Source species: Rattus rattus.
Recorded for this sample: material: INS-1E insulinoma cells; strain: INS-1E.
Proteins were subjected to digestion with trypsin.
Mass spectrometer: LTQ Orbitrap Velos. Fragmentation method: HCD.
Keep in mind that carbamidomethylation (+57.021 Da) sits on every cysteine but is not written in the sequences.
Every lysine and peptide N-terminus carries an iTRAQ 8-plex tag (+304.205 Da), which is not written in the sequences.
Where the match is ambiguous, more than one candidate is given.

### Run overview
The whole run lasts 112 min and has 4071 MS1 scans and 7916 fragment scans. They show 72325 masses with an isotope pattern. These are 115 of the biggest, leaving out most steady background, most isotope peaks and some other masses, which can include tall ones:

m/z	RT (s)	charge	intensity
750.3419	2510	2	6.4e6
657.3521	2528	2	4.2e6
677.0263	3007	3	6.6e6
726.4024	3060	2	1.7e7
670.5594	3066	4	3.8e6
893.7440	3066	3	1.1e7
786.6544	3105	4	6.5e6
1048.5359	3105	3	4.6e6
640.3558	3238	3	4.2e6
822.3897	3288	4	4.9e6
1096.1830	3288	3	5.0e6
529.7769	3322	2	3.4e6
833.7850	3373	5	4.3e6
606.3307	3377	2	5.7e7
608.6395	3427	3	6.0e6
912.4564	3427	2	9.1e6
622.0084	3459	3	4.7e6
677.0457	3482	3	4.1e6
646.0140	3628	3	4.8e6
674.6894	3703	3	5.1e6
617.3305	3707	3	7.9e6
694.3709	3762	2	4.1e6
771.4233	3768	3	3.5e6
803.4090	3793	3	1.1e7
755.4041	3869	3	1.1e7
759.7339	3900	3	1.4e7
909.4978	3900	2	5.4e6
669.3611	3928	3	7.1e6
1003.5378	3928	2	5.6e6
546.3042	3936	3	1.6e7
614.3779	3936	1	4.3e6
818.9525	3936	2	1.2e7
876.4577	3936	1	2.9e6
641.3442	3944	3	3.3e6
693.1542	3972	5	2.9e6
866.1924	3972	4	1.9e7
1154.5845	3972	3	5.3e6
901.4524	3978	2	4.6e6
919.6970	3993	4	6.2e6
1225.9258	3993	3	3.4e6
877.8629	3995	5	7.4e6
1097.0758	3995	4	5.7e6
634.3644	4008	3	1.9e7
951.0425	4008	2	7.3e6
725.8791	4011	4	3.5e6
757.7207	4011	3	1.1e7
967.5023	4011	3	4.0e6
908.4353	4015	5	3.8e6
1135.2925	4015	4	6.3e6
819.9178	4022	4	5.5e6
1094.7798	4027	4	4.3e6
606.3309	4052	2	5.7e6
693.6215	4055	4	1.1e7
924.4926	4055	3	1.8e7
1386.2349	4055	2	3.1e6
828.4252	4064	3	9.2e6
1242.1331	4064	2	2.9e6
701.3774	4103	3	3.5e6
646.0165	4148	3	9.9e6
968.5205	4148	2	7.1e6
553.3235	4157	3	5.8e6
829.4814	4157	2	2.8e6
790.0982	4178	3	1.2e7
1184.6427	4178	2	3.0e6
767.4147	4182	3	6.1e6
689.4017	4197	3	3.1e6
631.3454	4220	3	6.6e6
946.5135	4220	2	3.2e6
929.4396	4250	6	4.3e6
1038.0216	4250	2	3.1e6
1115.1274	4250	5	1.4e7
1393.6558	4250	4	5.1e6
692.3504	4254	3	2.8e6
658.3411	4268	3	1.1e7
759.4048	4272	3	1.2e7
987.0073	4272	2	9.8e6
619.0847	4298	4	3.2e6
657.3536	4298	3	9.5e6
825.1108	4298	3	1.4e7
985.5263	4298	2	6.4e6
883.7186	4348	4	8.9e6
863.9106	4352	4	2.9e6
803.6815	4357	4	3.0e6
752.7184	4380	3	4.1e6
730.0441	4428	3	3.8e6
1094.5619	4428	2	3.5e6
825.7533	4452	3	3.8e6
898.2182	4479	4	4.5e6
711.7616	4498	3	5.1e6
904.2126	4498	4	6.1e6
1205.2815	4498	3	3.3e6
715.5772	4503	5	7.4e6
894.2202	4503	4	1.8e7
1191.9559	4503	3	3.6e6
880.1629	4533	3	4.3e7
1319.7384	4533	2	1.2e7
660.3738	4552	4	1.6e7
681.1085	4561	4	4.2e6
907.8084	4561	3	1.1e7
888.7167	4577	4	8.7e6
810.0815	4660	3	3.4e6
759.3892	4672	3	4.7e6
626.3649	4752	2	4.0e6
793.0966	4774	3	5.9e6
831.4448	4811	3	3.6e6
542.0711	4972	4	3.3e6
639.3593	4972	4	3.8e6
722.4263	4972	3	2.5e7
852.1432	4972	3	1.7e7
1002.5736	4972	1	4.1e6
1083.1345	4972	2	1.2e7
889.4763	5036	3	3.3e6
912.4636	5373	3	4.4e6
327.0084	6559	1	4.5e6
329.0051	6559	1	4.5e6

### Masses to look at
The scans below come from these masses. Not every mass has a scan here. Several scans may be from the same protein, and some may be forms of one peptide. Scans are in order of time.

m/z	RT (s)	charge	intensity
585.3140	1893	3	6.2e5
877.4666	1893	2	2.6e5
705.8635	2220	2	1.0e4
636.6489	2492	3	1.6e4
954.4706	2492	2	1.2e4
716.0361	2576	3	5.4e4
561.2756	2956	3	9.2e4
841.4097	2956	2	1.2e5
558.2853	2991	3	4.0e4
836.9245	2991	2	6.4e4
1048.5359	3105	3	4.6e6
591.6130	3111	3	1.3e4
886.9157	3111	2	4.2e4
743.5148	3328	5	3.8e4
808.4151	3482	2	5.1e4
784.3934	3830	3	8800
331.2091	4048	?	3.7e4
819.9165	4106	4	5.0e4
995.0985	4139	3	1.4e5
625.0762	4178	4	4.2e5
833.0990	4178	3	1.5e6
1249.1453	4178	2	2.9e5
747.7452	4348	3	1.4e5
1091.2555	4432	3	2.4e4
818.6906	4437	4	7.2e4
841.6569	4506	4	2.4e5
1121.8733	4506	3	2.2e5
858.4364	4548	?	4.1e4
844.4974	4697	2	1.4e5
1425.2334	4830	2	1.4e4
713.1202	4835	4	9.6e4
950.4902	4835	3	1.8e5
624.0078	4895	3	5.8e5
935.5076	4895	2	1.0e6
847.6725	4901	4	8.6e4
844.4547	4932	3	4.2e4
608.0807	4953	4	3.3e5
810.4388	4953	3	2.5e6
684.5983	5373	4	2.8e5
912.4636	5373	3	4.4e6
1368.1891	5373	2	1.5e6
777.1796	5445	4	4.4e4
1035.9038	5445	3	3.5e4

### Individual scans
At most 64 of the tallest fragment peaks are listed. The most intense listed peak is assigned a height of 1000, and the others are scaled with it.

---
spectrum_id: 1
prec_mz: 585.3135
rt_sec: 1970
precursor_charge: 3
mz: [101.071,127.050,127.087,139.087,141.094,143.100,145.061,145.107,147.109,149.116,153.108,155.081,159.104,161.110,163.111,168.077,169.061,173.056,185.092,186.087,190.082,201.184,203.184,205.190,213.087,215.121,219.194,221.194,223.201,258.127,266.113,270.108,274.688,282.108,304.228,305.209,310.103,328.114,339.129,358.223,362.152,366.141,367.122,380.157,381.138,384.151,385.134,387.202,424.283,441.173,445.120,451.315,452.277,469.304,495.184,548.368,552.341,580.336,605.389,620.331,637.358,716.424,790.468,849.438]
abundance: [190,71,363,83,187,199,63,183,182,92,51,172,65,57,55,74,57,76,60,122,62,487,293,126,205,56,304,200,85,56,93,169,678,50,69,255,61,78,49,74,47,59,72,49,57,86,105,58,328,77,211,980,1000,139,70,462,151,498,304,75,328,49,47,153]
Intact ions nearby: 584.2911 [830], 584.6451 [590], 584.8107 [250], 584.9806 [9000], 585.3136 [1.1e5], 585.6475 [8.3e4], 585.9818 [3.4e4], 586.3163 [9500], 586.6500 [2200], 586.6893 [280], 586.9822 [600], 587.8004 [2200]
Assigned peaks: 101.071 Imm-Q | 127.087 internal GP-CO | 145.061 internal N(+0.98)G-CO | 155.081 internal GP | 173.056 internal N(+0.98)G | 185.092 internal PD-CO | 186.087 internal QG | 213.087 internal PD | 270.108 internal GPD | 274.688 y2 2+ | 305.209 whole tag | 328.114 internal PDN(+0.98) | 385.134 internal GPDN(+0.98) | 424.283 a1 | 451.315 y1 | 452.277 b1 | 548.368 y2 | 552.341 a2 | 580.336 b2 | 605.389 y3 | 620.331 b3-NH3 | 637.358 b3 | 790.468 y5 | 849.438 b5
Shortlist: {"FQGPDN(+0.98)GQGPK": "95%"}

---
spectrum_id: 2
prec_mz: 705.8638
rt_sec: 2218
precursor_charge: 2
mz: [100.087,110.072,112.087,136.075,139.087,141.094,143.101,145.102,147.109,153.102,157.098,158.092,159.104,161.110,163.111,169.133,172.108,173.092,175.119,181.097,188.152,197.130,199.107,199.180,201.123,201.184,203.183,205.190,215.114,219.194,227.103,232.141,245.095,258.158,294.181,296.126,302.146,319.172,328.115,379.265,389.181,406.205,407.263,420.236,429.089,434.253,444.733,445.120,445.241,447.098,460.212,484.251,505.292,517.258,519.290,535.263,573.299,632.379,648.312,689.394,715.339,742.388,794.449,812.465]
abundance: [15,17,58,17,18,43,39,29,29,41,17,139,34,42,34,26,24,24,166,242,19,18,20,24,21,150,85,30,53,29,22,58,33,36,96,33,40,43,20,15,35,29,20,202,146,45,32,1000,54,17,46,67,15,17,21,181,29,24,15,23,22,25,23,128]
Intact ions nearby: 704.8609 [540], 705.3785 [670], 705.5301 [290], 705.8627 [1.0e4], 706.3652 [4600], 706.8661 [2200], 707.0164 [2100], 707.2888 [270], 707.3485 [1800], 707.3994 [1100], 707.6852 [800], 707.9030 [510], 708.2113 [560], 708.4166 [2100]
Assigned peaks: 112.087 Imm-R-NH3 | 158.092 y1-NH3 | 175.119 y1 | 215.114 y2-NH3 | 232.141 y2 | 302.146 y3-NH3 | 319.172 y3 | 389.181 y4-NH3 | 406.205 y4 | 420.236 b1 | 517.258 b2-H2O | 519.290 y5 | 535.263 b2 | 632.379 y6 | 812.465 y8-CH4SO
Shortlist: {"DDPM(+15.99)LLSSGR": "99%"}

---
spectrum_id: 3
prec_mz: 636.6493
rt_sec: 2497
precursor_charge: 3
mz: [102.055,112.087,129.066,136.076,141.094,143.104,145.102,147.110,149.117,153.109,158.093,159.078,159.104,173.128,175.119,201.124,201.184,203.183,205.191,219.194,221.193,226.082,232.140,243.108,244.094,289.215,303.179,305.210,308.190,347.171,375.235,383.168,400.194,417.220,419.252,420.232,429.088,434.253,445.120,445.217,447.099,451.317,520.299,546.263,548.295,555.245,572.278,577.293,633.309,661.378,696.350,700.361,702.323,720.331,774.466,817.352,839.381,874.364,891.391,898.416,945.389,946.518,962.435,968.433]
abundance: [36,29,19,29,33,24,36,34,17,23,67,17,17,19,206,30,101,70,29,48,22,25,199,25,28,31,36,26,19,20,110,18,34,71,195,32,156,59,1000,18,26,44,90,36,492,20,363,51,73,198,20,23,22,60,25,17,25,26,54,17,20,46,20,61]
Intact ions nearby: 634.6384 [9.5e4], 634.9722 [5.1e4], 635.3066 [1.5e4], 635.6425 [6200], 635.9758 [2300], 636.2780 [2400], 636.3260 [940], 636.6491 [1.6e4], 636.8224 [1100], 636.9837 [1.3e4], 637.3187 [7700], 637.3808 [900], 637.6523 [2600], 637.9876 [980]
Assigned peaks: 102.055 Imm-E | 112.087 Imm-R-NH3 | 158.093 y1-NH3 | 175.119 y1 | 243.108 internal AGN | 244.094 internal GDA | 303.179 y2 | 305.210 whole tag | 400.194 y3-NH3 | 417.220 y3 | 419.252 b1 | 520.299 a2 | 546.263 y4 | 548.295 b2 | 633.309 y5 | 661.378 b3 | 702.323 y6-H2O | 720.331 y6 | 774.466 b4 | 817.352 y7-NH3 | 874.364 y8-NH3 | 891.391 y8 | 945.389 y9-NH3 | 946.518 b6 | 962.435 y9
Shortlist: {"NELLGDAGNSSENQR": "99%"}

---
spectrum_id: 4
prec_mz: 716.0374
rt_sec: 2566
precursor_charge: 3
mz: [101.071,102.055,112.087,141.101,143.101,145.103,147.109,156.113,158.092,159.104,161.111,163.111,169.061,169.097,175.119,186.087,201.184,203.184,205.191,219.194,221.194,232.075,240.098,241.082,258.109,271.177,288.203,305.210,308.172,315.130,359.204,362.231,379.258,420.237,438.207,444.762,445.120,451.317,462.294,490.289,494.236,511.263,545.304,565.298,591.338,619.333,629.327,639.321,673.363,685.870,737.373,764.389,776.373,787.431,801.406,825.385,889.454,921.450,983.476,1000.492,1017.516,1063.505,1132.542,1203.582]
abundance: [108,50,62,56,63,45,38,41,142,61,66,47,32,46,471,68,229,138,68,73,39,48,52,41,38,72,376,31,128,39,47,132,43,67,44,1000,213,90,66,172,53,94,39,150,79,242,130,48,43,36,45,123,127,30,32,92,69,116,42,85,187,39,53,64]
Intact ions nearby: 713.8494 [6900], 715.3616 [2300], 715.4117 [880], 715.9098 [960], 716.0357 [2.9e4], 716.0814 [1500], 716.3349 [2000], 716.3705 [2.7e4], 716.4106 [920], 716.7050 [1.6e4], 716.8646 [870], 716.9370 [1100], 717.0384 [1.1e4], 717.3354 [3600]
Assigned peaks: none
Shortlist: none found

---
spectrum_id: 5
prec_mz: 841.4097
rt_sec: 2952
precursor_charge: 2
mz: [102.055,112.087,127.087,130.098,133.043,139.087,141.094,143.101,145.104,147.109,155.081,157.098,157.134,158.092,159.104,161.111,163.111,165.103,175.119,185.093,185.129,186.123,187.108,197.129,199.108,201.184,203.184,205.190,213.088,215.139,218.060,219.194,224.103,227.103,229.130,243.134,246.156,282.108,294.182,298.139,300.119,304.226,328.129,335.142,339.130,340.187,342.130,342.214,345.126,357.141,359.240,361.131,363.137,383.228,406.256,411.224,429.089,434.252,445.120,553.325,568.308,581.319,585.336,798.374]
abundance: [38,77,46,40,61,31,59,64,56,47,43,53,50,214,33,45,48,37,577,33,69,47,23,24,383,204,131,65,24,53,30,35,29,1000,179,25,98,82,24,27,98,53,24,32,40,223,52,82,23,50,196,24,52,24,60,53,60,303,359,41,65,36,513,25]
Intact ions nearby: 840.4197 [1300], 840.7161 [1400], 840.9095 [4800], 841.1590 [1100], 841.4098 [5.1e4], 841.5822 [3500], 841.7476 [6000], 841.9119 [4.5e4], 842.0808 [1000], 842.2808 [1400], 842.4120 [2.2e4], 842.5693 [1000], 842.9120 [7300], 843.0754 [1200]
Assigned peaks: 102.055 Imm-E | 112.087 Imm-R-NH3 | 133.043 Imm-C(cam) | 158.092 y1-NH3 | 175.119 y1 | 229.130 y2-NH3 | 246.156 y2 | 282.108 internal PSD-H2O | 300.119 internal PSD | 340.187 internal PEI | 342.130 internal DPE | 342.214 y3-NH3 | 357.141 internal GPSD | 359.240 y3 | 406.256 a1 | 411.224 internal PEIA | 434.252 b1 | 553.325 a2 | 568.308 y5-NH3 | 581.319 b2 | 585.336 y5 | 798.374 b4
Shortlist: {"EFCGPSDPEIAR": "99%"}

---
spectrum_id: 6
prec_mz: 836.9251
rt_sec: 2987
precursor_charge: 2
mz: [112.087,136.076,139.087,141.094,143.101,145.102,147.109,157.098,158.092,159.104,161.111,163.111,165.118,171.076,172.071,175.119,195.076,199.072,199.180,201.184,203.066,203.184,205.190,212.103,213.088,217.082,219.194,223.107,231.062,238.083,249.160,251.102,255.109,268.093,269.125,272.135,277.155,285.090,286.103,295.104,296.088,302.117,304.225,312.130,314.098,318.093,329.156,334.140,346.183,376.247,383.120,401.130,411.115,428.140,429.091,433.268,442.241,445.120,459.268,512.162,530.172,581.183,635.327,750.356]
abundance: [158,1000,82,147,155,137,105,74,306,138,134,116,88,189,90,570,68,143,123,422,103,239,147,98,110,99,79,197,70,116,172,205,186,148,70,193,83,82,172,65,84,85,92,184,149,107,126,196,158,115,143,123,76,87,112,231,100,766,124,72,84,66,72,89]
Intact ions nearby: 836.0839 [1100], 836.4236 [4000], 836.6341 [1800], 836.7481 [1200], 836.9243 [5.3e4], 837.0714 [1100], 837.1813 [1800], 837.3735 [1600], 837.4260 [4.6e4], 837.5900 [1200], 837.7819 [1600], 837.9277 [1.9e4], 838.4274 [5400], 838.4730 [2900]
Assigned peaks: 112.087 Imm-R-NH3 | 136.076 Imm-Y | 158.092 y1-NH3 | 175.119 y1 | 272.135 y2-NH3 | 318.093 internal SDD | 329.156 y3-NH3 | 346.183 y3 | 433.268 b1 | 442.241 y4-NH3 | 459.268 y4 | 635.327 b3 | 750.356 b4
Shortlist: {"QSDDTSYLLGNR": "99%"}

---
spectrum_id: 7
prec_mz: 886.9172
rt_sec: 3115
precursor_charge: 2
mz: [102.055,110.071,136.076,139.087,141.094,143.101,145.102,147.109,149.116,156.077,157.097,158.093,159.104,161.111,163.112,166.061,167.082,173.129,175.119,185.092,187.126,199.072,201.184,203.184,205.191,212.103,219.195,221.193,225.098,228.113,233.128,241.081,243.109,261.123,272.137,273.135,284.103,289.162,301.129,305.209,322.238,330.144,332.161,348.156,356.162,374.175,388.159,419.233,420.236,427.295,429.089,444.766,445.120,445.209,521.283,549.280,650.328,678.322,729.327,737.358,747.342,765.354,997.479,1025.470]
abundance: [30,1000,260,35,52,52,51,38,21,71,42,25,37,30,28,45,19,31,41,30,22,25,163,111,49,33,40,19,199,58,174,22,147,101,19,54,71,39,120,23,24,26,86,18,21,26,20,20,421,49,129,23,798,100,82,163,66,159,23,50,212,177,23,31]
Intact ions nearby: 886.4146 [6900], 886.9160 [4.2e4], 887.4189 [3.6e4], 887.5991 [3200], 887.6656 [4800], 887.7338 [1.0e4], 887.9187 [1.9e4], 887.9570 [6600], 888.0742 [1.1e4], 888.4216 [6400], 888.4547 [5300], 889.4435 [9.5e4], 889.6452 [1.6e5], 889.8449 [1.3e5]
Assigned peaks: 102.055 Imm-E | 110.071 Imm-H | 136.076 Imm-Y | 157.097 internal SP-CO | 167.082 internal SP-H2O | 185.092 internal SP | 225.098 y2-H2O | 233.128 internal PY-CO | 243.109 y2 | 261.123 internal PY | 273.135 internal YH-CO | 301.129 internal YH | 305.209 whole tag | 330.144 internal SPY-H2O | 332.161 internal PYA | 348.156 internal SPY | 388.159 y3-H2O | 420.236 b1 | 521.283 a2 | 549.280 b2 | 650.328 a3 | 678.322 b3 | 737.358 a4 | 747.342 b4-H2O | 765.354 b4 | 997.479 a6 | 1025.470 b6
Shortlist: {"DEESPYAASLYHS": "99%"}

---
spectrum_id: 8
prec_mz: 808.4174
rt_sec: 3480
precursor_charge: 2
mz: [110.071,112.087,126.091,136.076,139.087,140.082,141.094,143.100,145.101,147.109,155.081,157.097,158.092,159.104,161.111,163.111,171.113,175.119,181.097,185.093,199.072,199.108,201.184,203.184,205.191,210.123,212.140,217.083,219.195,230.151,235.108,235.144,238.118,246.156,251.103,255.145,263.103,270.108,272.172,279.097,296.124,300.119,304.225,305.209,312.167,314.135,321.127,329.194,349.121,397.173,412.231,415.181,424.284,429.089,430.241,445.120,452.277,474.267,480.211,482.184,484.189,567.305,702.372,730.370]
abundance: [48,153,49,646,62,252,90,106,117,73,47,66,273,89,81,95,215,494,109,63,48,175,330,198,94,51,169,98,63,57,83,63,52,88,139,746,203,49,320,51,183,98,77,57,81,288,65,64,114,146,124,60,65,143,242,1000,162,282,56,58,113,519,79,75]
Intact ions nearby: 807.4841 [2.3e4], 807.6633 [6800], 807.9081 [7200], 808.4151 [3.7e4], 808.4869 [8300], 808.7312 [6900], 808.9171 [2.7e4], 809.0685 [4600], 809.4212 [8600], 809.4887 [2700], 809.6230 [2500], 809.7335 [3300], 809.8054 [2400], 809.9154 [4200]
Assigned peaks: 112.087 Imm-R-NH3 | 136.076 Imm-Y | 158.092 y1-NH3 | 175.119 y1 | 255.145 y2-NH3 | 272.172 y2 | 296.124 internal PTD-H2O | 305.209 whole tag | 314.135 internal PTD | 415.181 internal PTDT | 424.284 a1 | 452.277 b1 | 474.267 y4 | 567.305 b2 | 702.372 a3 | 730.370 b3
Shortlist: {"FDYVPTDTTPR": "99%"}

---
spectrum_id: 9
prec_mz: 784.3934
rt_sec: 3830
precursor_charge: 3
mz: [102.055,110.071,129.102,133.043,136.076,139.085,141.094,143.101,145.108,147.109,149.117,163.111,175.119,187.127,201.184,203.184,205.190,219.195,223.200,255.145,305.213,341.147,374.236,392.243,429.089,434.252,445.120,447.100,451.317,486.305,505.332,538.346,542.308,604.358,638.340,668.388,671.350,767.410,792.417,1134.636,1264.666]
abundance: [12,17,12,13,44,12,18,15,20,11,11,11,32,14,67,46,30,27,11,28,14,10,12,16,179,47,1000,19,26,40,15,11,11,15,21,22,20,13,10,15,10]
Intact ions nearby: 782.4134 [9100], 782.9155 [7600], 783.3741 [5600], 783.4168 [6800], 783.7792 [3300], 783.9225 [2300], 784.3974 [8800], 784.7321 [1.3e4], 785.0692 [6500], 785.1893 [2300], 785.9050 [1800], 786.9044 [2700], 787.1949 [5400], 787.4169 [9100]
Assigned peaks: none
Shortlist: unassigned

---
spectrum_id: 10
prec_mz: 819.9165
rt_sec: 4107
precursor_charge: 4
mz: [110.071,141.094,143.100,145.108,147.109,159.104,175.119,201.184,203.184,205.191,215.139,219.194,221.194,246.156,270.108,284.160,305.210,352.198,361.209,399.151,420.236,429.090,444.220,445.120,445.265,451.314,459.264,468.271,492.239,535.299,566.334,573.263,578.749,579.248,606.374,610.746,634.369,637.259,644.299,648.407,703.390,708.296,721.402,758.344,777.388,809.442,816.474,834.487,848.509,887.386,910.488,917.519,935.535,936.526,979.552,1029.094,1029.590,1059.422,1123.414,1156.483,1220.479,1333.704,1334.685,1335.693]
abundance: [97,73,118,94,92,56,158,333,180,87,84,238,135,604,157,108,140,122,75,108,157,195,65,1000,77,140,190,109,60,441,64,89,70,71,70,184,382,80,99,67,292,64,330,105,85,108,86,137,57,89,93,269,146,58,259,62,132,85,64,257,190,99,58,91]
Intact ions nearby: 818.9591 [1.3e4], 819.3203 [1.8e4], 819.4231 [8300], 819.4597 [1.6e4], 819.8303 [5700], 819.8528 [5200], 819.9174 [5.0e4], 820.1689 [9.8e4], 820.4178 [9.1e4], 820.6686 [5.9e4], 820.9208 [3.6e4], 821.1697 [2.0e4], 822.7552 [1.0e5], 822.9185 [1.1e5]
Assigned peaks: 175.119 y1 | 246.156 y2 | 270.108 internal PGD | 305.210 whole tag | 399.151 internal PGDE | 444.220 y4-CH4SO | 535.299 b2 | 573.263 y5-CH4SO | 578.749 y11-CH4SO 2+ | 579.248 y11-CH4SO 2+ M+1 | 606.374 a3 | 610.746 y11 2+ | 634.369 b3 | 637.259 y5 | 644.299 y6-CH4SO | 703.390 b4-H2O | 708.296 y6 | 721.402 b4 | 758.344 y7-CH4SO | 809.442 internal NKFD | 816.474 b5-H2O | 834.487 b5 | 848.509 b10 2+ | 887.386 y8-CH4SO | 917.519 b6-H2O | 935.535 b6 | 936.526 b6 M+1 | 979.552 b12 2+ | 1029.094 b13 2+ | 1029.590 b13 2+ M+1 | 1059.422 y10-CH4SO | 1156.483 y11-CH4SO | 1220.479 y11
Shortlist: {"TEVSLTLTNKFDVPGDENAEM(+15.99)DAR": "99%"}

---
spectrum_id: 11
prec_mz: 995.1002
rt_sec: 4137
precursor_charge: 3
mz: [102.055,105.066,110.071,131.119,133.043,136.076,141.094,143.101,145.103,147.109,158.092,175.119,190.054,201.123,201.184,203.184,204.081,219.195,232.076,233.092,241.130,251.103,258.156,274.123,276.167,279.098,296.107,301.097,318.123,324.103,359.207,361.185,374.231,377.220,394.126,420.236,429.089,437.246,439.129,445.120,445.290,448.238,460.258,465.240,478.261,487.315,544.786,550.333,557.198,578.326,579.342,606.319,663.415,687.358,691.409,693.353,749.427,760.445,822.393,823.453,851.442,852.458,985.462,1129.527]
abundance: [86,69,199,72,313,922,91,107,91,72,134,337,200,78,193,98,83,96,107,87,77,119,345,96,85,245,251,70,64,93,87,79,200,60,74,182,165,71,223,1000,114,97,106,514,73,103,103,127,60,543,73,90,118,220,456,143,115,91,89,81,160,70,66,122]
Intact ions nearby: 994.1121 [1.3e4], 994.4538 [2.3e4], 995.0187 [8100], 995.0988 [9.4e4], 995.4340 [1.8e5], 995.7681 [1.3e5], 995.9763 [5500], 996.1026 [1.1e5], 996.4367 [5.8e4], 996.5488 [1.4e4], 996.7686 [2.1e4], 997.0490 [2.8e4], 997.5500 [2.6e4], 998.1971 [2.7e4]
Assigned peaks: 102.055 Imm-E | 133.043 Imm-C(cam) | 136.076 Imm-Y | 158.092 y1-NH3 | 175.119 y1 | 204.081 internal CA-CO | 232.076 internal CA | 251.103 internal YD-CO | 258.156 y2-H2O | 274.123 internal IC | 276.167 y2 | 279.098 internal YD | 296.107 internal CY-CO | 324.103 internal CY | 359.207 y3-H2O | 394.126 internal DYD | 437.246 a1 | 439.129 internal CYD | 460.258 y4-H2O | 465.240 b1 | 478.261 y4 | 550.333 a2 | 578.326 b2 | 606.319 y6 | 663.415 a3 | 691.409 b3 | 693.353 y7 | 822.393 y8 | 823.453 a4 | 851.442 b4 | 852.458 b4 M+1 | 985.462 y9 | 1129.527 b6
Shortlist: {"CLICYDYDLCASCYESGATTTR": "99%"}

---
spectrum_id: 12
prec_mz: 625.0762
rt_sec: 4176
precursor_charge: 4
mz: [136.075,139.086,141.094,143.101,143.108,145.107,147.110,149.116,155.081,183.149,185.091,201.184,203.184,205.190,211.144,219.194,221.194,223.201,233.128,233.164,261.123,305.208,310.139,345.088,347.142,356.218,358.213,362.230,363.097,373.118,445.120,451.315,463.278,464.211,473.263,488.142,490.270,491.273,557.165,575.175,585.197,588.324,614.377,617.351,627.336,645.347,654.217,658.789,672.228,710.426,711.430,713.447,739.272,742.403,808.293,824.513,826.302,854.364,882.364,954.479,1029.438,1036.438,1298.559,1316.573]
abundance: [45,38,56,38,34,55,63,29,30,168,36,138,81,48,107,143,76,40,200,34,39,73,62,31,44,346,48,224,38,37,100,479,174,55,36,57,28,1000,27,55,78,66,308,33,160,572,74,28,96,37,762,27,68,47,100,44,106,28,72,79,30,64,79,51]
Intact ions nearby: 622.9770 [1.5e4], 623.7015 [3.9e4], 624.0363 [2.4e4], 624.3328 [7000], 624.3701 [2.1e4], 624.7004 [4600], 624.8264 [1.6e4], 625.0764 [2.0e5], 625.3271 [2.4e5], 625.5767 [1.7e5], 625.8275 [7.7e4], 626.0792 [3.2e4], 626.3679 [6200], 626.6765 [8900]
Assigned peaks: 136.075 Imm-Y | 155.081 internal PG | 183.149 internal PL-CO | 185.091 internal SP | 211.144 internal PL | 233.128 internal PY-CO | 261.123 internal PY | 305.208 whole tag | 310.139 internal PPD | 345.088 internal CDS-H2O | 356.218 y3 2+ | 358.213 internal PLF | 362.230 b1 | 363.097 internal CDS | 373.118 internal PDC | 451.315 y1 | 463.278 a2 | 464.211 internal PGPPD | 473.263 b2-H2O | 488.142 internal PDCD | 491.273 b2 | 575.175 internal PDCDS | 585.197 internal PPDCD | 588.324 b3 | 614.377 y2 | 617.351 a4 | 627.336 b4-H2O | 645.347 b4 | 672.228 internal PPDCDS | 711.430 y3 | 742.403 b5 | 824.513 y4 | 954.479 b7 | 1298.559 b10-H2O | 1316.573 b10
Shortlist: {"GEPGPPDCDSPLFLPYK": "99%"}

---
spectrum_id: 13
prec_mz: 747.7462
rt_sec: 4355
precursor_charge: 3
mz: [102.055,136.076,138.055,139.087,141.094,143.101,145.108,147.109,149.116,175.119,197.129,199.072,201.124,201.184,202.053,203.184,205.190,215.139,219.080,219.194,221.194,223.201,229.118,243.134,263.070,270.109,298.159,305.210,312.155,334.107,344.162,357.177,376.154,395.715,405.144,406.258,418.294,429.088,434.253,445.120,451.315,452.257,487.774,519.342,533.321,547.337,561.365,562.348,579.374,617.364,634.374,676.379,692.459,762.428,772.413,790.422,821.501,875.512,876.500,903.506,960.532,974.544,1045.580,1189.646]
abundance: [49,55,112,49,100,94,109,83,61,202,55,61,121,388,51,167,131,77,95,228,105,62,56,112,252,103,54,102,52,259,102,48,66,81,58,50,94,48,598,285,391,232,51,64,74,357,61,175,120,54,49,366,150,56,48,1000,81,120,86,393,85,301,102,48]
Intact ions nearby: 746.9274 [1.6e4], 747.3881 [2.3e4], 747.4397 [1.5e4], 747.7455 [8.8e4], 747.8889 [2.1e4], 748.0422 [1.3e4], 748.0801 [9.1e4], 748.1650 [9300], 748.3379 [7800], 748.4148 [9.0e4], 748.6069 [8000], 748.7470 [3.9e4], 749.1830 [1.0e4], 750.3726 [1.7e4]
Assigned peaks: 102.055 Imm-E | 201.124 internal DL-CO | 215.139 internal LE-CO | 219.080 internal AM(+15.99) | 229.118 internal DL | 243.134 internal LE | 263.070 internal M(+15.99)D | 305.210 whole tag | 334.107 internal AM(+15.99)D | 357.177 internal LEN | 376.154 internal M(+15.99)DL | 405.144 internal AAM(+15.99)D | 406.258 a1 | 434.253 b1 | 451.315 y1 | 519.342 a2 | 547.337 b2 | 561.365 y2-H2O | 562.348 y2-NH3 | 579.374 y2 | 676.379 b3 | 692.459 y3 | 762.428 a4 | 772.413 b4-H2O | 790.422 b4 | 821.501 y4 | 875.512 a5 | 903.506 b5 | 974.544 b6 | 1045.580 b7
Shortlist: {"ELENLAAM(+15.99)DLELQK": "99%"}

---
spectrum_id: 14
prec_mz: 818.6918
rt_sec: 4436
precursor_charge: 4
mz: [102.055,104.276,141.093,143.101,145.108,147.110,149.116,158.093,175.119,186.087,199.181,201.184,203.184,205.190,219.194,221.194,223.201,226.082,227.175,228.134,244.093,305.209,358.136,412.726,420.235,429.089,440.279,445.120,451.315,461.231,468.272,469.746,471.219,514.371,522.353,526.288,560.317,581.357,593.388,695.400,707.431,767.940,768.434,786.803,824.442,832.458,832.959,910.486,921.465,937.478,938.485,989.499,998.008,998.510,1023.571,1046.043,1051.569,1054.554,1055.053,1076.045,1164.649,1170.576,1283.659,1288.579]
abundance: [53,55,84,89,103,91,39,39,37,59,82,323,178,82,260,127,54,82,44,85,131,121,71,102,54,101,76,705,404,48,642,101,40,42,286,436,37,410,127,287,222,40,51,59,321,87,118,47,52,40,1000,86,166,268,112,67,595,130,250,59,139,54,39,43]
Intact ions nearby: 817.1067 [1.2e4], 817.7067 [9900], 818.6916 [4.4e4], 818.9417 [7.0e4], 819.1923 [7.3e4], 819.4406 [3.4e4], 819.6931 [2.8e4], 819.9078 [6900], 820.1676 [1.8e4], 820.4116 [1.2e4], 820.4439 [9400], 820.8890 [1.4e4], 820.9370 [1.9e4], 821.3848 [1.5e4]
Assigned peaks: 102.055 Imm-E | 158.093 internal NA-CO | 186.087 internal NA | 199.181 internal LI-CO | 226.082 internal NE-H2O | 227.175 internal LI | 228.134 internal IN | 244.093 internal NE | 305.209 whole tag | 358.136 internal NEN | 440.279 a1 | 451.315 y1 | 468.272 b1 | 471.219 internal INEN | 522.353 y2 | 581.357 b2 | 593.388 y3 | 695.400 b3 | 707.431 y4 | 767.940 y11 2+ | 768.434 y11 2+ M+1 | 824.442 b4 | 832.458 y12 2+ | 832.959 y12 2+ M+1 | 910.486 a5 | 921.465 b5-NH3 | 938.485 b5 | 989.499 y15-NH3 2+ | 998.008 y15 2+ | 998.510 y15 2+ M+1 | 1023.571 a6 | 1046.043 y16-NH3 2+ | 1051.569 b6 | 1054.554 y16 2+ | 1055.053 y16 2+ M+1 | 1164.649 b7
Shortlist: {"YINENLIIN(+0.98)TDELGRDCLINAAK": "85%", "something else": "15%"}

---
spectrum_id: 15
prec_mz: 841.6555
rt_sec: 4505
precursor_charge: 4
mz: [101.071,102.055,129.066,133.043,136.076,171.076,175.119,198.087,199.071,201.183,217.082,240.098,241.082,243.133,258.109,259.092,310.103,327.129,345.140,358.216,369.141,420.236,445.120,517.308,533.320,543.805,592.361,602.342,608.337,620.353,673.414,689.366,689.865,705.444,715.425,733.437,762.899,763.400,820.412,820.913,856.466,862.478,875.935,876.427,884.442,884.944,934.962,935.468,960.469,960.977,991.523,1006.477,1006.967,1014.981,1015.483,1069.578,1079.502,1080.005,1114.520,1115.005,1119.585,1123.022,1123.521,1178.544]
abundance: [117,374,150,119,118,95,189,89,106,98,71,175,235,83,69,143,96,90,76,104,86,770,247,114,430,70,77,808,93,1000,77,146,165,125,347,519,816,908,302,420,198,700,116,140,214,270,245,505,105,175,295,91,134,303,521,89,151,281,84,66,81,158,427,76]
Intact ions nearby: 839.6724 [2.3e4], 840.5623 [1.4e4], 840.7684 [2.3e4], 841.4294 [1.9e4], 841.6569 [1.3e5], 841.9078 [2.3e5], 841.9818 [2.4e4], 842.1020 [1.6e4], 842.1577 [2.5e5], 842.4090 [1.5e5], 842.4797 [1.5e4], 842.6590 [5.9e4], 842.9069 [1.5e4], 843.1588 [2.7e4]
Assigned peaks: 101.071 Imm-Q | 102.055 Imm-E | 133.043 Imm-C(cam) | 136.076 Imm-Y | 175.119 y1 | 199.071 internal SE-H2O | 217.082 internal SE | 240.098 internal EQ-H2O | 241.082 internal EE-H2O | 243.133 internal IE | 258.109 internal EQ | 259.092 internal EE | 327.129 internal EQS-H2O | 345.140 internal EQS | 420.236 b1 | 517.308 y4 | 533.320 b2 | 543.805 y9 2+ | 592.361 a3 | 602.342 b3-H2O | 620.353 b3 | 673.414 y5 | 689.366 y11 2+ | 689.865 y11 2+ M+1 | 705.444 a4 | 715.425 b4-H2O | 733.437 b4 | 762.899 y12 2+ | 763.400 y12 2+ M+1 | 820.412 y13 2+ | 820.913 y13 2+ M+1 | 856.466 y7-NH3 | 862.478 b5 | 875.935 y14-NH3 2+ | 876.427 y14-NH3 2+ M+1 | 884.442 y14 2+ | 884.944 y14 2+ M+1 | 934.962 y15 2+ | 935.468 y15 2+ M+1 | 991.523 b6 | 1006.477 y16-NH3 2+ | 1006.967 y16-NH3 2+ M+1 | 1014.981 y16 2+ | 1015.483 y16 2+ M+1 | 1069.578 y9-NH3 | 1079.502 y17 2+ | 1080.005 y17 2+ M+1 | 1119.585 b7 | 1123.022 y18 2+ | 1178.544 y19-NH3 2+
Shortlist: {"DLSIEEQSECTQDFYQNVAERLQTR": "99%"}

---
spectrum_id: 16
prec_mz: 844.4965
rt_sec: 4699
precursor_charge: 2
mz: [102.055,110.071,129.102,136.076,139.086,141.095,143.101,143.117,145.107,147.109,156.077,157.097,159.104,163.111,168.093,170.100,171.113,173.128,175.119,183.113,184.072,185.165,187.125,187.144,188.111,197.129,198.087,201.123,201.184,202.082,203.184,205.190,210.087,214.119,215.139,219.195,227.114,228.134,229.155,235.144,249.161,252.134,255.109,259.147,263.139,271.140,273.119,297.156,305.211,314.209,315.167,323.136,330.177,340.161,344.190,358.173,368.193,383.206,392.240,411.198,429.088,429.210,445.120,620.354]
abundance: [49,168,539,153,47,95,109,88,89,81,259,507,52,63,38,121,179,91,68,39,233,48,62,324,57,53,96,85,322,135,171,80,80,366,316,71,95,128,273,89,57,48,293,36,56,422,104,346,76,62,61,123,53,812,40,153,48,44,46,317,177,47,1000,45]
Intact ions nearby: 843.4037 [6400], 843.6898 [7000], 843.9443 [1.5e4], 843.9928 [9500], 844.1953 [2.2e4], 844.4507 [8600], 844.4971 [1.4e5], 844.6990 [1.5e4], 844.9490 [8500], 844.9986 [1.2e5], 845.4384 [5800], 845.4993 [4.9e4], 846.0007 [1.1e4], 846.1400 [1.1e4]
Assigned peaks: none
Shortlist: none found

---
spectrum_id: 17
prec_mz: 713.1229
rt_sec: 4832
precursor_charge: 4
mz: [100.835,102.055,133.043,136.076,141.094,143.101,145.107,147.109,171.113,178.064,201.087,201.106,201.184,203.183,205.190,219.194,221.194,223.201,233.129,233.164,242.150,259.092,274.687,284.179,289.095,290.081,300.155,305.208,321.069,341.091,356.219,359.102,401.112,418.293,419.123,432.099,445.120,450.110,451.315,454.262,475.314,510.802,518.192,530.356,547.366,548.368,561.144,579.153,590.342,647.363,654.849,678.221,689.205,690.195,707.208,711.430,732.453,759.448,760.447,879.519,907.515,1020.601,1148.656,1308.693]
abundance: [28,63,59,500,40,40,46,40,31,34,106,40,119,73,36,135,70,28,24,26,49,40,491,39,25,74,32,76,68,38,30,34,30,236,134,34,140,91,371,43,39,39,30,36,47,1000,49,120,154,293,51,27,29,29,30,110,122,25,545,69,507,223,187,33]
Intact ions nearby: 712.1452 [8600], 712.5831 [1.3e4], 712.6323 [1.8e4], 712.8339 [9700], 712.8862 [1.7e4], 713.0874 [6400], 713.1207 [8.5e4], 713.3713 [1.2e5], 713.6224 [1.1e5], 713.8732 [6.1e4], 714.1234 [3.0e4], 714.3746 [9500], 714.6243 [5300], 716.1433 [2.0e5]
Assigned peaks: 102.055 Imm-E | 133.043 Imm-C(cam) | 136.076 Imm-Y | 171.113 internal GL | 201.087 internal AE | 242.150 internal LQ | 259.092 internal EE | 274.687 y2 2+ | 289.095 internal QC | 290.081 internal CE | 300.155 internal EVA | 305.208 whole tag | 321.069 internal CC | 356.219 y3 2+ | 401.112 internal CEE-H2O | 418.293 b1 | 419.123 internal CEE | 432.099 internal CCE-H2O | 450.110 internal CCE | 451.315 y1 | 475.314 b2 | 518.192 internal CEEV | 530.356 y2-H2O | 548.368 y2 | 579.153 internal CCEE | 590.342 b3 | 647.363 b4 | 711.430 y3 | 732.453 a5 | 760.447 b5 | 879.519 a6 | 907.515 b6 | 1020.601 b7 | 1148.656 b8 | 1308.693 b9
Shortlist: {"LGDGLFLQCCEEVAELYPK": "99%"}

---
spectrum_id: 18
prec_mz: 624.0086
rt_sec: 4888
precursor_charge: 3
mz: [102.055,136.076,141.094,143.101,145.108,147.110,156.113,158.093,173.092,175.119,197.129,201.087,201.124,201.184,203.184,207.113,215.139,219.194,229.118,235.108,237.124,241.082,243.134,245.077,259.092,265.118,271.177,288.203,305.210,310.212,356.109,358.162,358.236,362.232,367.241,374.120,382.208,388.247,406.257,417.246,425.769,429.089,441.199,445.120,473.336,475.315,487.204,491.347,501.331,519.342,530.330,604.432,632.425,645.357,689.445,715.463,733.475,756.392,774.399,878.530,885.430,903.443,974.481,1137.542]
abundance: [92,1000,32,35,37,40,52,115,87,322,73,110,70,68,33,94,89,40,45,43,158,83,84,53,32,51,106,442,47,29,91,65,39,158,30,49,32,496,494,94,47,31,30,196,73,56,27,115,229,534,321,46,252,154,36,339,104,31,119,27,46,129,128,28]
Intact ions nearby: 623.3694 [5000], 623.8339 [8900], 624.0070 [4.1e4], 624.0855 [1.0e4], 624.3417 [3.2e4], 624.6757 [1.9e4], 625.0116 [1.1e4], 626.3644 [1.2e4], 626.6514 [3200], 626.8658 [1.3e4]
Assigned peaks: 102.055 Imm-E | 136.076 Imm-Y | 158.093 y1-NH3 | 173.092 internal AE-CO | 175.119 y1 | 197.129 internal LT-H2O | 201.087 internal AE | 201.124 internal DL-CO | 207.113 internal YA-CO | 215.139 internal LT | 229.118 internal DL | 235.108 internal YA | 237.124 internal TY-CO | 241.082 internal EE-H2O | 243.134 internal LE | 245.077 internal ED | 259.092 internal EE | 265.118 internal TY | 271.177 y2-NH3 | 288.203 y2 | 305.210 whole tag | 356.109 internal EED-H2O | 358.162 internal EDL | 374.120 internal EED | 406.257 b1 | 417.246 y3 | 487.204 internal EEDL | 491.347 a2 | 501.331 b2-H2O | 519.342 b2 | 530.330 y4 | 604.432 a3 | 632.425 b3 | 645.357 y5 | 715.463 b4-H2O | 733.475 b4 | 756.392 y6-H2O | 774.399 y6 | 878.530 b5-H2O | 885.430 y7-H2O | 903.443 y7 | 974.481 y8 | 1137.542 y9
Shortlist: {"TILTYAEEDLELR": "99%"}

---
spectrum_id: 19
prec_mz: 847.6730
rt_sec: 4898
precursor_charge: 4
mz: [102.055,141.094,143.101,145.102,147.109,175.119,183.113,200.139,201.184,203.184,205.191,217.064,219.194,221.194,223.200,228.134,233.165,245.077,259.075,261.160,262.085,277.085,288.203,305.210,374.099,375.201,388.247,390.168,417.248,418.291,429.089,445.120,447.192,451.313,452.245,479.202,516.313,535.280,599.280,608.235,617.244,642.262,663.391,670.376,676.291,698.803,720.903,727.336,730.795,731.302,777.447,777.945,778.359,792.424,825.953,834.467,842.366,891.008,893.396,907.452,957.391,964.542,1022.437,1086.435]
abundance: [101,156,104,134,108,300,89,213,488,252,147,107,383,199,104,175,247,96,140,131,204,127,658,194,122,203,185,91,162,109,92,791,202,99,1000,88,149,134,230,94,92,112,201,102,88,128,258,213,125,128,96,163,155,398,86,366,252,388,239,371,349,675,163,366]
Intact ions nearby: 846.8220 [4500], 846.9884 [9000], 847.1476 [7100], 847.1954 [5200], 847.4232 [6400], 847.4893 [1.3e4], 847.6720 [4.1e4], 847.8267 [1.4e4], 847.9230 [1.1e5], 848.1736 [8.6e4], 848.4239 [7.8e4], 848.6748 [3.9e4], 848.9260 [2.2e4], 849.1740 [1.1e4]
Assigned peaks: 102.055 Imm-E | 175.119 y1 | 288.203 y2 | 305.210 whole tag | 375.201 internal NIF | 417.248 y3 | 516.313 y4 | 599.280 b2 | 670.376 y8 2+ | 720.903 y9 2+ | 727.336 b3 | 777.447 y10 2+ | 777.945 y10 2+ M+1 | 792.424 y6 | 825.953 y11-NH3 2+ | 834.467 y11 2+ | 842.366 b4 | 891.008 y12 2+ | 907.452 y7 | 957.391 b5 | 964.542 y13 2+ | 1086.435 b6
Shortlist: {"M(+31.99)MQDDEM(+15.99)NIFINLTKDEFVELR": "50%", "MM(+31.99)QDDEM(+15.99)NIFINLTKDEFVELR": "40%"}
Positional isomers that this scan does not fully resolve.

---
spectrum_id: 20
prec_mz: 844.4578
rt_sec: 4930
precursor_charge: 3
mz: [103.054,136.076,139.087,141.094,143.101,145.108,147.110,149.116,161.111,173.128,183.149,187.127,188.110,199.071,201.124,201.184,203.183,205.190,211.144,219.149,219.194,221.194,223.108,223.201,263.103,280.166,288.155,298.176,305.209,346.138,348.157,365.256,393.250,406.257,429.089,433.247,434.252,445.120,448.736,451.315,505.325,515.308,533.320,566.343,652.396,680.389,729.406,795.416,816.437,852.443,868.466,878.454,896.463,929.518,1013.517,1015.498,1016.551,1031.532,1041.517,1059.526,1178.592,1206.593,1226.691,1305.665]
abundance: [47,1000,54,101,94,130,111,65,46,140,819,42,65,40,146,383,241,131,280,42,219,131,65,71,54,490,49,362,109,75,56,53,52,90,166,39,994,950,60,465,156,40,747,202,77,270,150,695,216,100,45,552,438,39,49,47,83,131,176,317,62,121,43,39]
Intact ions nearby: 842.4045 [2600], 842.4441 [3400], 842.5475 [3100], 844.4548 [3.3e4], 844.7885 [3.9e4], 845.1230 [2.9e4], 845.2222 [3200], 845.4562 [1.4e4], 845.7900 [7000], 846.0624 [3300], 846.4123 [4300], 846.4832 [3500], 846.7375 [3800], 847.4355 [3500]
Assigned peaks: 136.076 Imm-Y | 173.128 internal IS-CO | 183.149 internal PI-CO | 201.124 internal IS | 211.144 internal PI | 263.103 internal FD | 280.166 internal PIS-H2O | 288.155 internal SIS | 298.176 internal PIS | 305.209 whole tag | 406.257 a1 | 434.252 b1 | 451.315 y1 | 505.325 a2 | 515.308 b2-H2O | 533.320 b2 | 566.343 y2 | 652.396 a3 | 680.389 b3 | 729.406 y3 | 795.416 b4 | 816.437 y4 | 868.466 a5 | 878.454 b5-H2O | 896.463 b5 | 929.518 y5 | 1016.551 y6 | 1031.532 a6 | 1041.517 b6-H2O | 1059.526 b6 | 1178.592 a7 | 1206.593 b7 | 1226.691 y8 | 1305.665 b8
Shortlist: {"EVFDTYFVPISISYDK": "99%"}

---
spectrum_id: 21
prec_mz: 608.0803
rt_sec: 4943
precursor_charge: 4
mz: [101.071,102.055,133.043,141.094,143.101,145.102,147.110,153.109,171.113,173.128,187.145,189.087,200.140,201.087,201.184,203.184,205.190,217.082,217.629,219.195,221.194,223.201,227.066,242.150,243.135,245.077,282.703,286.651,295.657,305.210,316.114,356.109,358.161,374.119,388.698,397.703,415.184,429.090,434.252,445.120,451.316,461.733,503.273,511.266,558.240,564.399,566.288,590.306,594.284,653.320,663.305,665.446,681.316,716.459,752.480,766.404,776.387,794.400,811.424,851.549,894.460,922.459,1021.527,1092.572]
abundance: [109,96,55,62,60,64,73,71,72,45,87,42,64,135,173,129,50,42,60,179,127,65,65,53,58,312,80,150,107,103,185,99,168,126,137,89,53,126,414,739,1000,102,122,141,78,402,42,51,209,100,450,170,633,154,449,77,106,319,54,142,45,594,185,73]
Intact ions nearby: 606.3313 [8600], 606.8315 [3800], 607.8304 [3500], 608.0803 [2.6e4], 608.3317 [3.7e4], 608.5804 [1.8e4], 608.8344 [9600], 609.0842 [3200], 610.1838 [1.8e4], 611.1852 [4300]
Assigned peaks: 101.071 Imm-Q | 102.055 Imm-E | 133.043 Imm-C(cam) | 171.113 internal VA | 189.087 internal ST | 201.087 internal AE | 217.082 internal ED-CO | 227.066 internal ED-H2O | 242.150 internal LQ | 243.135 internal EL | 245.077 internal ED | 282.703 y2 2+ | 305.210 whole tag | 316.114 internal AED | 356.109 internal EDE-H2O | 358.161 internal DEL | 374.119 internal EDE | 415.184 internal VAED | 434.252 b1 | 451.316 y1 | 564.399 y2 | 566.288 a2 | 594.284 b2 | 653.320 a3 | 663.305 b3-H2O | 665.446 y3 | 681.316 b3 | 752.480 y4 | 766.404 a4 | 776.387 b4-H2O | 794.400 b4 | 851.549 y5 | 894.460 a5 | 922.459 b5 | 1021.527 b6 | 1092.572 b7
Shortlist: {"ECSLQVAEDELVSTLK": "99%"}

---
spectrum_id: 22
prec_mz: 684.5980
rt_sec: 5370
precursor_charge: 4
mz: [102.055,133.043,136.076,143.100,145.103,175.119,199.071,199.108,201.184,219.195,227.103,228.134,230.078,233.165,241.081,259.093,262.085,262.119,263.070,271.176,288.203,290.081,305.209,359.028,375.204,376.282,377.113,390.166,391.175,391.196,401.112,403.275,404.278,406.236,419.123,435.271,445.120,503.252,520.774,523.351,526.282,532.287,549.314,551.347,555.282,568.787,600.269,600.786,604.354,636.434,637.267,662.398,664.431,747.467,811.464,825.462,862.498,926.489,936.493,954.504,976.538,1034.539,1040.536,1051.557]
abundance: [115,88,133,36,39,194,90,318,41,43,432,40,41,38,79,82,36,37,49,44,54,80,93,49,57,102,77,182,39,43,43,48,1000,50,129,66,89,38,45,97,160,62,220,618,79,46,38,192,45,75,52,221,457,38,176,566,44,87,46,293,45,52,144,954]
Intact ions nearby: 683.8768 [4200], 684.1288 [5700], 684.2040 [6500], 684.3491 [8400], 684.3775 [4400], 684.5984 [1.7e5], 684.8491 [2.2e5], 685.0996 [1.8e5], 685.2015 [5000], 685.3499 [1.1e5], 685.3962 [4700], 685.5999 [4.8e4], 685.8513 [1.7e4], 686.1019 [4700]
Assigned peaks: 102.055 Imm-E | 133.043 Imm-C(cam) | 136.076 Imm-Y | 175.119 y1 | 199.108 internal PE-CO | 227.103 internal PE | 228.134 internal LN | 230.078 internal DN | 241.081 internal EE-H2O | 259.093 internal EE | 262.085 internal CE-CO | 262.119 internal NF | 263.070 internal M(+15.99)D | 271.176 y2-NH3 | 288.203 y2 | 290.081 internal CE | 305.209 whole tag | 375.204 internal LNF | 376.282 a1 | 377.113 internal M(+15.99)DN | 390.166 internal PEY | 391.175 internal PEY M+1 | 391.196 internal YLN | 401.112 internal CEE-H2O | 404.278 b1 | 419.123 internal CEE | 435.271 y3 | 503.252 internal IPEY | 523.351 a2 | 526.282 y8 2+ | 532.287 y4-NH3 | 549.314 y4 | 551.347 b2 | 636.434 a3 | 662.398 y5 | 664.431 b3 | 747.467 b4-CH4SO | 811.464 b4 | 825.462 y6 | 862.498 b5-CH4SO | 926.489 b5 | 936.493 y7-H2O | 954.504 y7 | 976.538 b6-CH4SO | 1034.539 y8-NH3 | 1040.536 b6 | 1051.557 y8
Shortlist: {"VFIM(+15.99)DNCEELIPEYLNFIR": "99%"}

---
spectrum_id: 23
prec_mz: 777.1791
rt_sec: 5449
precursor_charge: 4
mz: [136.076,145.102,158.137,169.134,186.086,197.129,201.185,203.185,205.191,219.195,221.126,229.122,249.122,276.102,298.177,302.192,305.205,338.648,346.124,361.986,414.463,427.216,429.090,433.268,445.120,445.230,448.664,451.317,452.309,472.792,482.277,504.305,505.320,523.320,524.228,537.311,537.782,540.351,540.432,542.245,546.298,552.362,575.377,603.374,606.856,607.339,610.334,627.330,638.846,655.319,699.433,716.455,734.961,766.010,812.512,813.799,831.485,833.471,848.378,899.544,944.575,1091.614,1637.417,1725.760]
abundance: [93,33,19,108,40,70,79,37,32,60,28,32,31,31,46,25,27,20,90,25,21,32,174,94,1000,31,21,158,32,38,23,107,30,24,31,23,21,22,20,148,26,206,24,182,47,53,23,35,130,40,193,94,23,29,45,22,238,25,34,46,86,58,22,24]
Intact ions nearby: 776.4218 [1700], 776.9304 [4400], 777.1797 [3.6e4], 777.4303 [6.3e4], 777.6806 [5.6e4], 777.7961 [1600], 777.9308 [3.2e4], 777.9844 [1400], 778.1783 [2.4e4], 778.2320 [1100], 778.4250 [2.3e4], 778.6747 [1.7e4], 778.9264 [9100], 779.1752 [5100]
Assigned peaks: 136.076 Imm-Y | 298.177 internal PVT | 305.205 whole tag | 346.124 internal TED | 427.216 internal PVTE | 433.268 b1 | 451.317 y1 | 504.305 b2 | 542.245 internal PVTED | 552.362 y2 | 575.377 a3 | 603.374 b3 | 655.319 internal PVTEDL | 699.433 y3 | 716.455 b4 | 812.512 y4 | 831.485 b5 | 899.544 y5 | 944.575 b6 | 1091.614 b7
Shortlist: {"QAVIDLM(+15.99)QGIPVTEDLYSIFTK": "99%"}

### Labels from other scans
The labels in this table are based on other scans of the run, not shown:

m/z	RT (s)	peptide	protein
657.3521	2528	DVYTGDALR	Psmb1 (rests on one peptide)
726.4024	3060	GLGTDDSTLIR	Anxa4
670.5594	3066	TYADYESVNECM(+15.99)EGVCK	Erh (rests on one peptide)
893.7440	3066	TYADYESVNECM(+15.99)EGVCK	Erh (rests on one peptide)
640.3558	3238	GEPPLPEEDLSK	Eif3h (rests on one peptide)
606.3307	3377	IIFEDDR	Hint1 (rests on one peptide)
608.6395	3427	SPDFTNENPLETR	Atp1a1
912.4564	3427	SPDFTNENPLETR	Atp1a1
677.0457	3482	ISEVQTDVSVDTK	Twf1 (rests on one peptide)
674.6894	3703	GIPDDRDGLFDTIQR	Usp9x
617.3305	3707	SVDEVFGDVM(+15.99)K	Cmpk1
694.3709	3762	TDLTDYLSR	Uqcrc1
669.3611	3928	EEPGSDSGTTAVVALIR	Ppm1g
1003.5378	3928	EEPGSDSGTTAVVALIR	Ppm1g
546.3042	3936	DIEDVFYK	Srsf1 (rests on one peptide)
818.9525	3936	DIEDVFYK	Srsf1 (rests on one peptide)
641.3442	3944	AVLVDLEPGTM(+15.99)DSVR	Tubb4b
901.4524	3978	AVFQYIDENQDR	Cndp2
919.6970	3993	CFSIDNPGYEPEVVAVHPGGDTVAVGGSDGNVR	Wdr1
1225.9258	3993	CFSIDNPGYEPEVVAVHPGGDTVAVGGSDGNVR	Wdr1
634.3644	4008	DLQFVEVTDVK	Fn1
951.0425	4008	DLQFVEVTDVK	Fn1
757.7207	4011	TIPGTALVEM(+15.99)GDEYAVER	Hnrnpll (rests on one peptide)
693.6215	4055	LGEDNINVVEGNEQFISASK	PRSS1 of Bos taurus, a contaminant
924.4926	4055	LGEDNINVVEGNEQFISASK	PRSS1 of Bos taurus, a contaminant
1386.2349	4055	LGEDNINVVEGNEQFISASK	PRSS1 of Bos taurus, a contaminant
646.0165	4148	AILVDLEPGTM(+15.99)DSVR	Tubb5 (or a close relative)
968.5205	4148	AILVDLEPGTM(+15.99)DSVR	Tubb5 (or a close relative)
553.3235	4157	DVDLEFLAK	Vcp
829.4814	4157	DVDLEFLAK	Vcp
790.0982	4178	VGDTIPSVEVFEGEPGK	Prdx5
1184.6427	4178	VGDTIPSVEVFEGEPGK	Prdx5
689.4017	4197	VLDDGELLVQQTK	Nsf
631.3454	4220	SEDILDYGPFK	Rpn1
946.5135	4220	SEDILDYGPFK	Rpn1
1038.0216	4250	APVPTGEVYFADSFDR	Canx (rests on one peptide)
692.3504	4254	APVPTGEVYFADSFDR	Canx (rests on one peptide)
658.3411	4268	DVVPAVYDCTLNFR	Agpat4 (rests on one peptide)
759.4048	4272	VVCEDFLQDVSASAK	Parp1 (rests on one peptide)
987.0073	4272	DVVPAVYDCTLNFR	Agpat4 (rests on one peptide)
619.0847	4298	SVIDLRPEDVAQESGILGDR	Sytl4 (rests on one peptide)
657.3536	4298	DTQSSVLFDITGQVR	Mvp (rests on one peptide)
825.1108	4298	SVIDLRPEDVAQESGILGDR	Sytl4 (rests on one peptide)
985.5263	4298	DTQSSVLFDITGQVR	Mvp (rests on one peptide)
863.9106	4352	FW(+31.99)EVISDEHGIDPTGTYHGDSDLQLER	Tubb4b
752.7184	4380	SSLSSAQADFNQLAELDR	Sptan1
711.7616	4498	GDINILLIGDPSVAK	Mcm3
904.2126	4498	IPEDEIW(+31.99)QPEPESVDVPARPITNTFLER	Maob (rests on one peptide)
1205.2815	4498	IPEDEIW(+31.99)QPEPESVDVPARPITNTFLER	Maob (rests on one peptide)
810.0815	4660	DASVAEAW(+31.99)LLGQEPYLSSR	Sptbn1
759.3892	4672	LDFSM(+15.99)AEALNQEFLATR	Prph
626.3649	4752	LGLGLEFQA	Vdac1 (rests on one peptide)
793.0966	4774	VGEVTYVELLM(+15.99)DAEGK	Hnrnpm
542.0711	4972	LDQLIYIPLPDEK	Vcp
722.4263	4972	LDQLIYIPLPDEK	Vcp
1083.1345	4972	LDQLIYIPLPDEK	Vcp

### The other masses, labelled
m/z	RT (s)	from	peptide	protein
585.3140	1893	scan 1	FQGPDN(+0.98)GQGPK	Txnl1
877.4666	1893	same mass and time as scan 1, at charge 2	FQGPDN(+0.98)GQGPK	Txnl1
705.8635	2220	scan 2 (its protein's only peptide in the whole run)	DDPM(+15.99)LLSSGR	Pcmt1 (rests on one peptide)
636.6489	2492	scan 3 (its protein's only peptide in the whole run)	NELLGDAGNSSENQR	Vti1a (or a close relative) (rests on one peptide)
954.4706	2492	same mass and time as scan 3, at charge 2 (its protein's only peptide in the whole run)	NELLGDAGNSSENQR	Vti1a (or a close relative) (rests on one peptide)
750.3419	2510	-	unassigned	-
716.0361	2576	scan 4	unassigned	-
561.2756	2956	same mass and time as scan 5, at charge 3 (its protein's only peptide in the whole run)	EFCGPSDPEIAR	Nme7 (rests on one peptide)
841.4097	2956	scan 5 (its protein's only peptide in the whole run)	EFCGPSDPEIAR	Nme7 (rests on one peptide)
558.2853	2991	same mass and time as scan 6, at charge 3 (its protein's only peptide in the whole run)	QSDDTSYLLGNR	Stra6l (rests on one peptide)
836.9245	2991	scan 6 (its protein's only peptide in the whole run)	QSDDTSYLLGNR	Stra6l (rests on one peptide)
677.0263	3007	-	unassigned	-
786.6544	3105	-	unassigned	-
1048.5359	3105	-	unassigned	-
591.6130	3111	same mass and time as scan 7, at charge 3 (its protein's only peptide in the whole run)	DEESPYAASLYHS	Lysmd2 (rests on one peptide)
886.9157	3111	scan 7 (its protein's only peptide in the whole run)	DEESPYAASLYHS	Lysmd2 (rests on one peptide)
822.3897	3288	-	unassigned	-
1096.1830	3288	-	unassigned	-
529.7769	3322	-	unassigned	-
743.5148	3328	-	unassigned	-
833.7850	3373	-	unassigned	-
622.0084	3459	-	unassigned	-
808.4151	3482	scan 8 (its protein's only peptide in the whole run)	FDYVPTDTTPR	Morc2 (rests on one peptide)
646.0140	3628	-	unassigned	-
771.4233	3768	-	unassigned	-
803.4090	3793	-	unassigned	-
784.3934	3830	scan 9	unassigned	-
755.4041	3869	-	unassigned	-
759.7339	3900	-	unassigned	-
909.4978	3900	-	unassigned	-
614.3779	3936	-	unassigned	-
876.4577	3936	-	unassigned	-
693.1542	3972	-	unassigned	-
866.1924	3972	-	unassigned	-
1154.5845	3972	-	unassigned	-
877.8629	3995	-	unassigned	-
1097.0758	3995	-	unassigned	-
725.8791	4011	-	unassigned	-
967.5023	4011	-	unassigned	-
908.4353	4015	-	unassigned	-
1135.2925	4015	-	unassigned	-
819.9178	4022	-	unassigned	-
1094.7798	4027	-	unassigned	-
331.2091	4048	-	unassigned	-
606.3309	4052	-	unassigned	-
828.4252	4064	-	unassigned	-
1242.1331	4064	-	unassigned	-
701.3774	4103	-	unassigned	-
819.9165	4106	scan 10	TEVSLTLTNKFDVPGDENAEM(+15.99)DAR	Iqgap1
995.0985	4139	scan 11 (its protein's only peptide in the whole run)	CLICYDYDLCASCYESGATTTR	Kcmf1 (rests on one peptide)
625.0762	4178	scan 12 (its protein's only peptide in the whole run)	GEPGPPDCDSPLFLPYK	Rrbp1 (rests on one peptide)
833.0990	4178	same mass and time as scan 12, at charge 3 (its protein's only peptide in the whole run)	GEPGPPDCDSPLFLPYK	Rrbp1 (rests on one peptide)
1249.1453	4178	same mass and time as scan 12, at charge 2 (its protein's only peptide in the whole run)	GEPGPPDCDSPLFLPYK	Rrbp1 (rests on one peptide)
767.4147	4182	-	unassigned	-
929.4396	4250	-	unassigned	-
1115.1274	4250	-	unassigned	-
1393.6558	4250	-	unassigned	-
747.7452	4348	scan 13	ELENLAAM(+15.99)DLELQK	Chgb
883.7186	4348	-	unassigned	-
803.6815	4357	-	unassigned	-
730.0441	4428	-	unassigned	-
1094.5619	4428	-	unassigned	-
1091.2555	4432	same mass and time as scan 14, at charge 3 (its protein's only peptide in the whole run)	YINENLIIN(+0.98)TDELGRDCLINAAK	Tcp1 (rests on one peptide)
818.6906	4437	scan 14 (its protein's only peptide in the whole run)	YINENLIIN(+0.98)TDELGRDCLINAAK	Tcp1 (rests on one peptide)
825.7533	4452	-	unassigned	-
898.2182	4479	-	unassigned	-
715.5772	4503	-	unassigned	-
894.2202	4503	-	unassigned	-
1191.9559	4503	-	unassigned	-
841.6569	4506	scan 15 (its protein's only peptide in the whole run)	DLSIEEQSECTQDFYQNVAERLQTR	Rabgef1 (rests on one peptide)
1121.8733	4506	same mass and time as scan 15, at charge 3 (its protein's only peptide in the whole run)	DLSIEEQSECTQDFYQNVAERLQTR	Rabgef1 (rests on one peptide)
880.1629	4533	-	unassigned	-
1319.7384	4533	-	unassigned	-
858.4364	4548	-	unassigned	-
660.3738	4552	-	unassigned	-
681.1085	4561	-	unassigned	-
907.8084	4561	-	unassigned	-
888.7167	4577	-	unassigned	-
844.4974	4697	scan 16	unassigned	-
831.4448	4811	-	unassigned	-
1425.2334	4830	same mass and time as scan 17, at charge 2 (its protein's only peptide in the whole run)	LGDGLFLQCCEEVAELYPK	Idh3B (rests on one peptide)
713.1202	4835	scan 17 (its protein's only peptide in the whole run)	LGDGLFLQCCEEVAELYPK	Idh3B (rests on one peptide)
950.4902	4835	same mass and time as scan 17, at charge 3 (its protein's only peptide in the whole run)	LGDGLFLQCCEEVAELYPK	Idh3B (rests on one peptide)
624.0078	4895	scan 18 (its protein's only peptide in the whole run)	TILTYAEEDLELR	Dock7 (rests on one peptide)
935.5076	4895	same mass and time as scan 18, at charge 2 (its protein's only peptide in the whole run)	TILTYAEEDLELR	Dock7 (rests on one peptide)
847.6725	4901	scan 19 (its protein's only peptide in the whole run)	M(+31.99)MQDDEM(+15.99)NIFINLTKDEFVELR (site uncertain)	Pde1b (rests on one peptide)
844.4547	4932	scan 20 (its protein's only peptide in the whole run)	EVFDTYFVPISISYDK	Gnpat (rests on one peptide)
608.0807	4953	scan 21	ECSLQVAEDELVSTLK	Ubl4a
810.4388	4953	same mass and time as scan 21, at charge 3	ECSLQVAEDELVSTLK	Ubl4a
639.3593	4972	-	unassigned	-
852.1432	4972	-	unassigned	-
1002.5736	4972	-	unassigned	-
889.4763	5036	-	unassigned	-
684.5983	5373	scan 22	VFIM(+15.99)DNCEELIPEYLNFIR	Hsp90aa1
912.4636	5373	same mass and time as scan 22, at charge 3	VFIM(+15.99)DNCEELIPEYLNFIR	Hsp90aa1
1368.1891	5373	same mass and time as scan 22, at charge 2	VFIM(+15.99)DNCEELIPEYLNFIR	Hsp90aa1
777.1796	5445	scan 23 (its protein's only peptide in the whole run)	QAVIDLM(+15.99)QGIPVTEDLYSIFTK	Inpp5f (rests on one peptide)
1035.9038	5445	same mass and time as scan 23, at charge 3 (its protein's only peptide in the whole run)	QAVIDLM(+15.99)QGIPVTEDLYSIFTK	Inpp5f (rests on one peptide)
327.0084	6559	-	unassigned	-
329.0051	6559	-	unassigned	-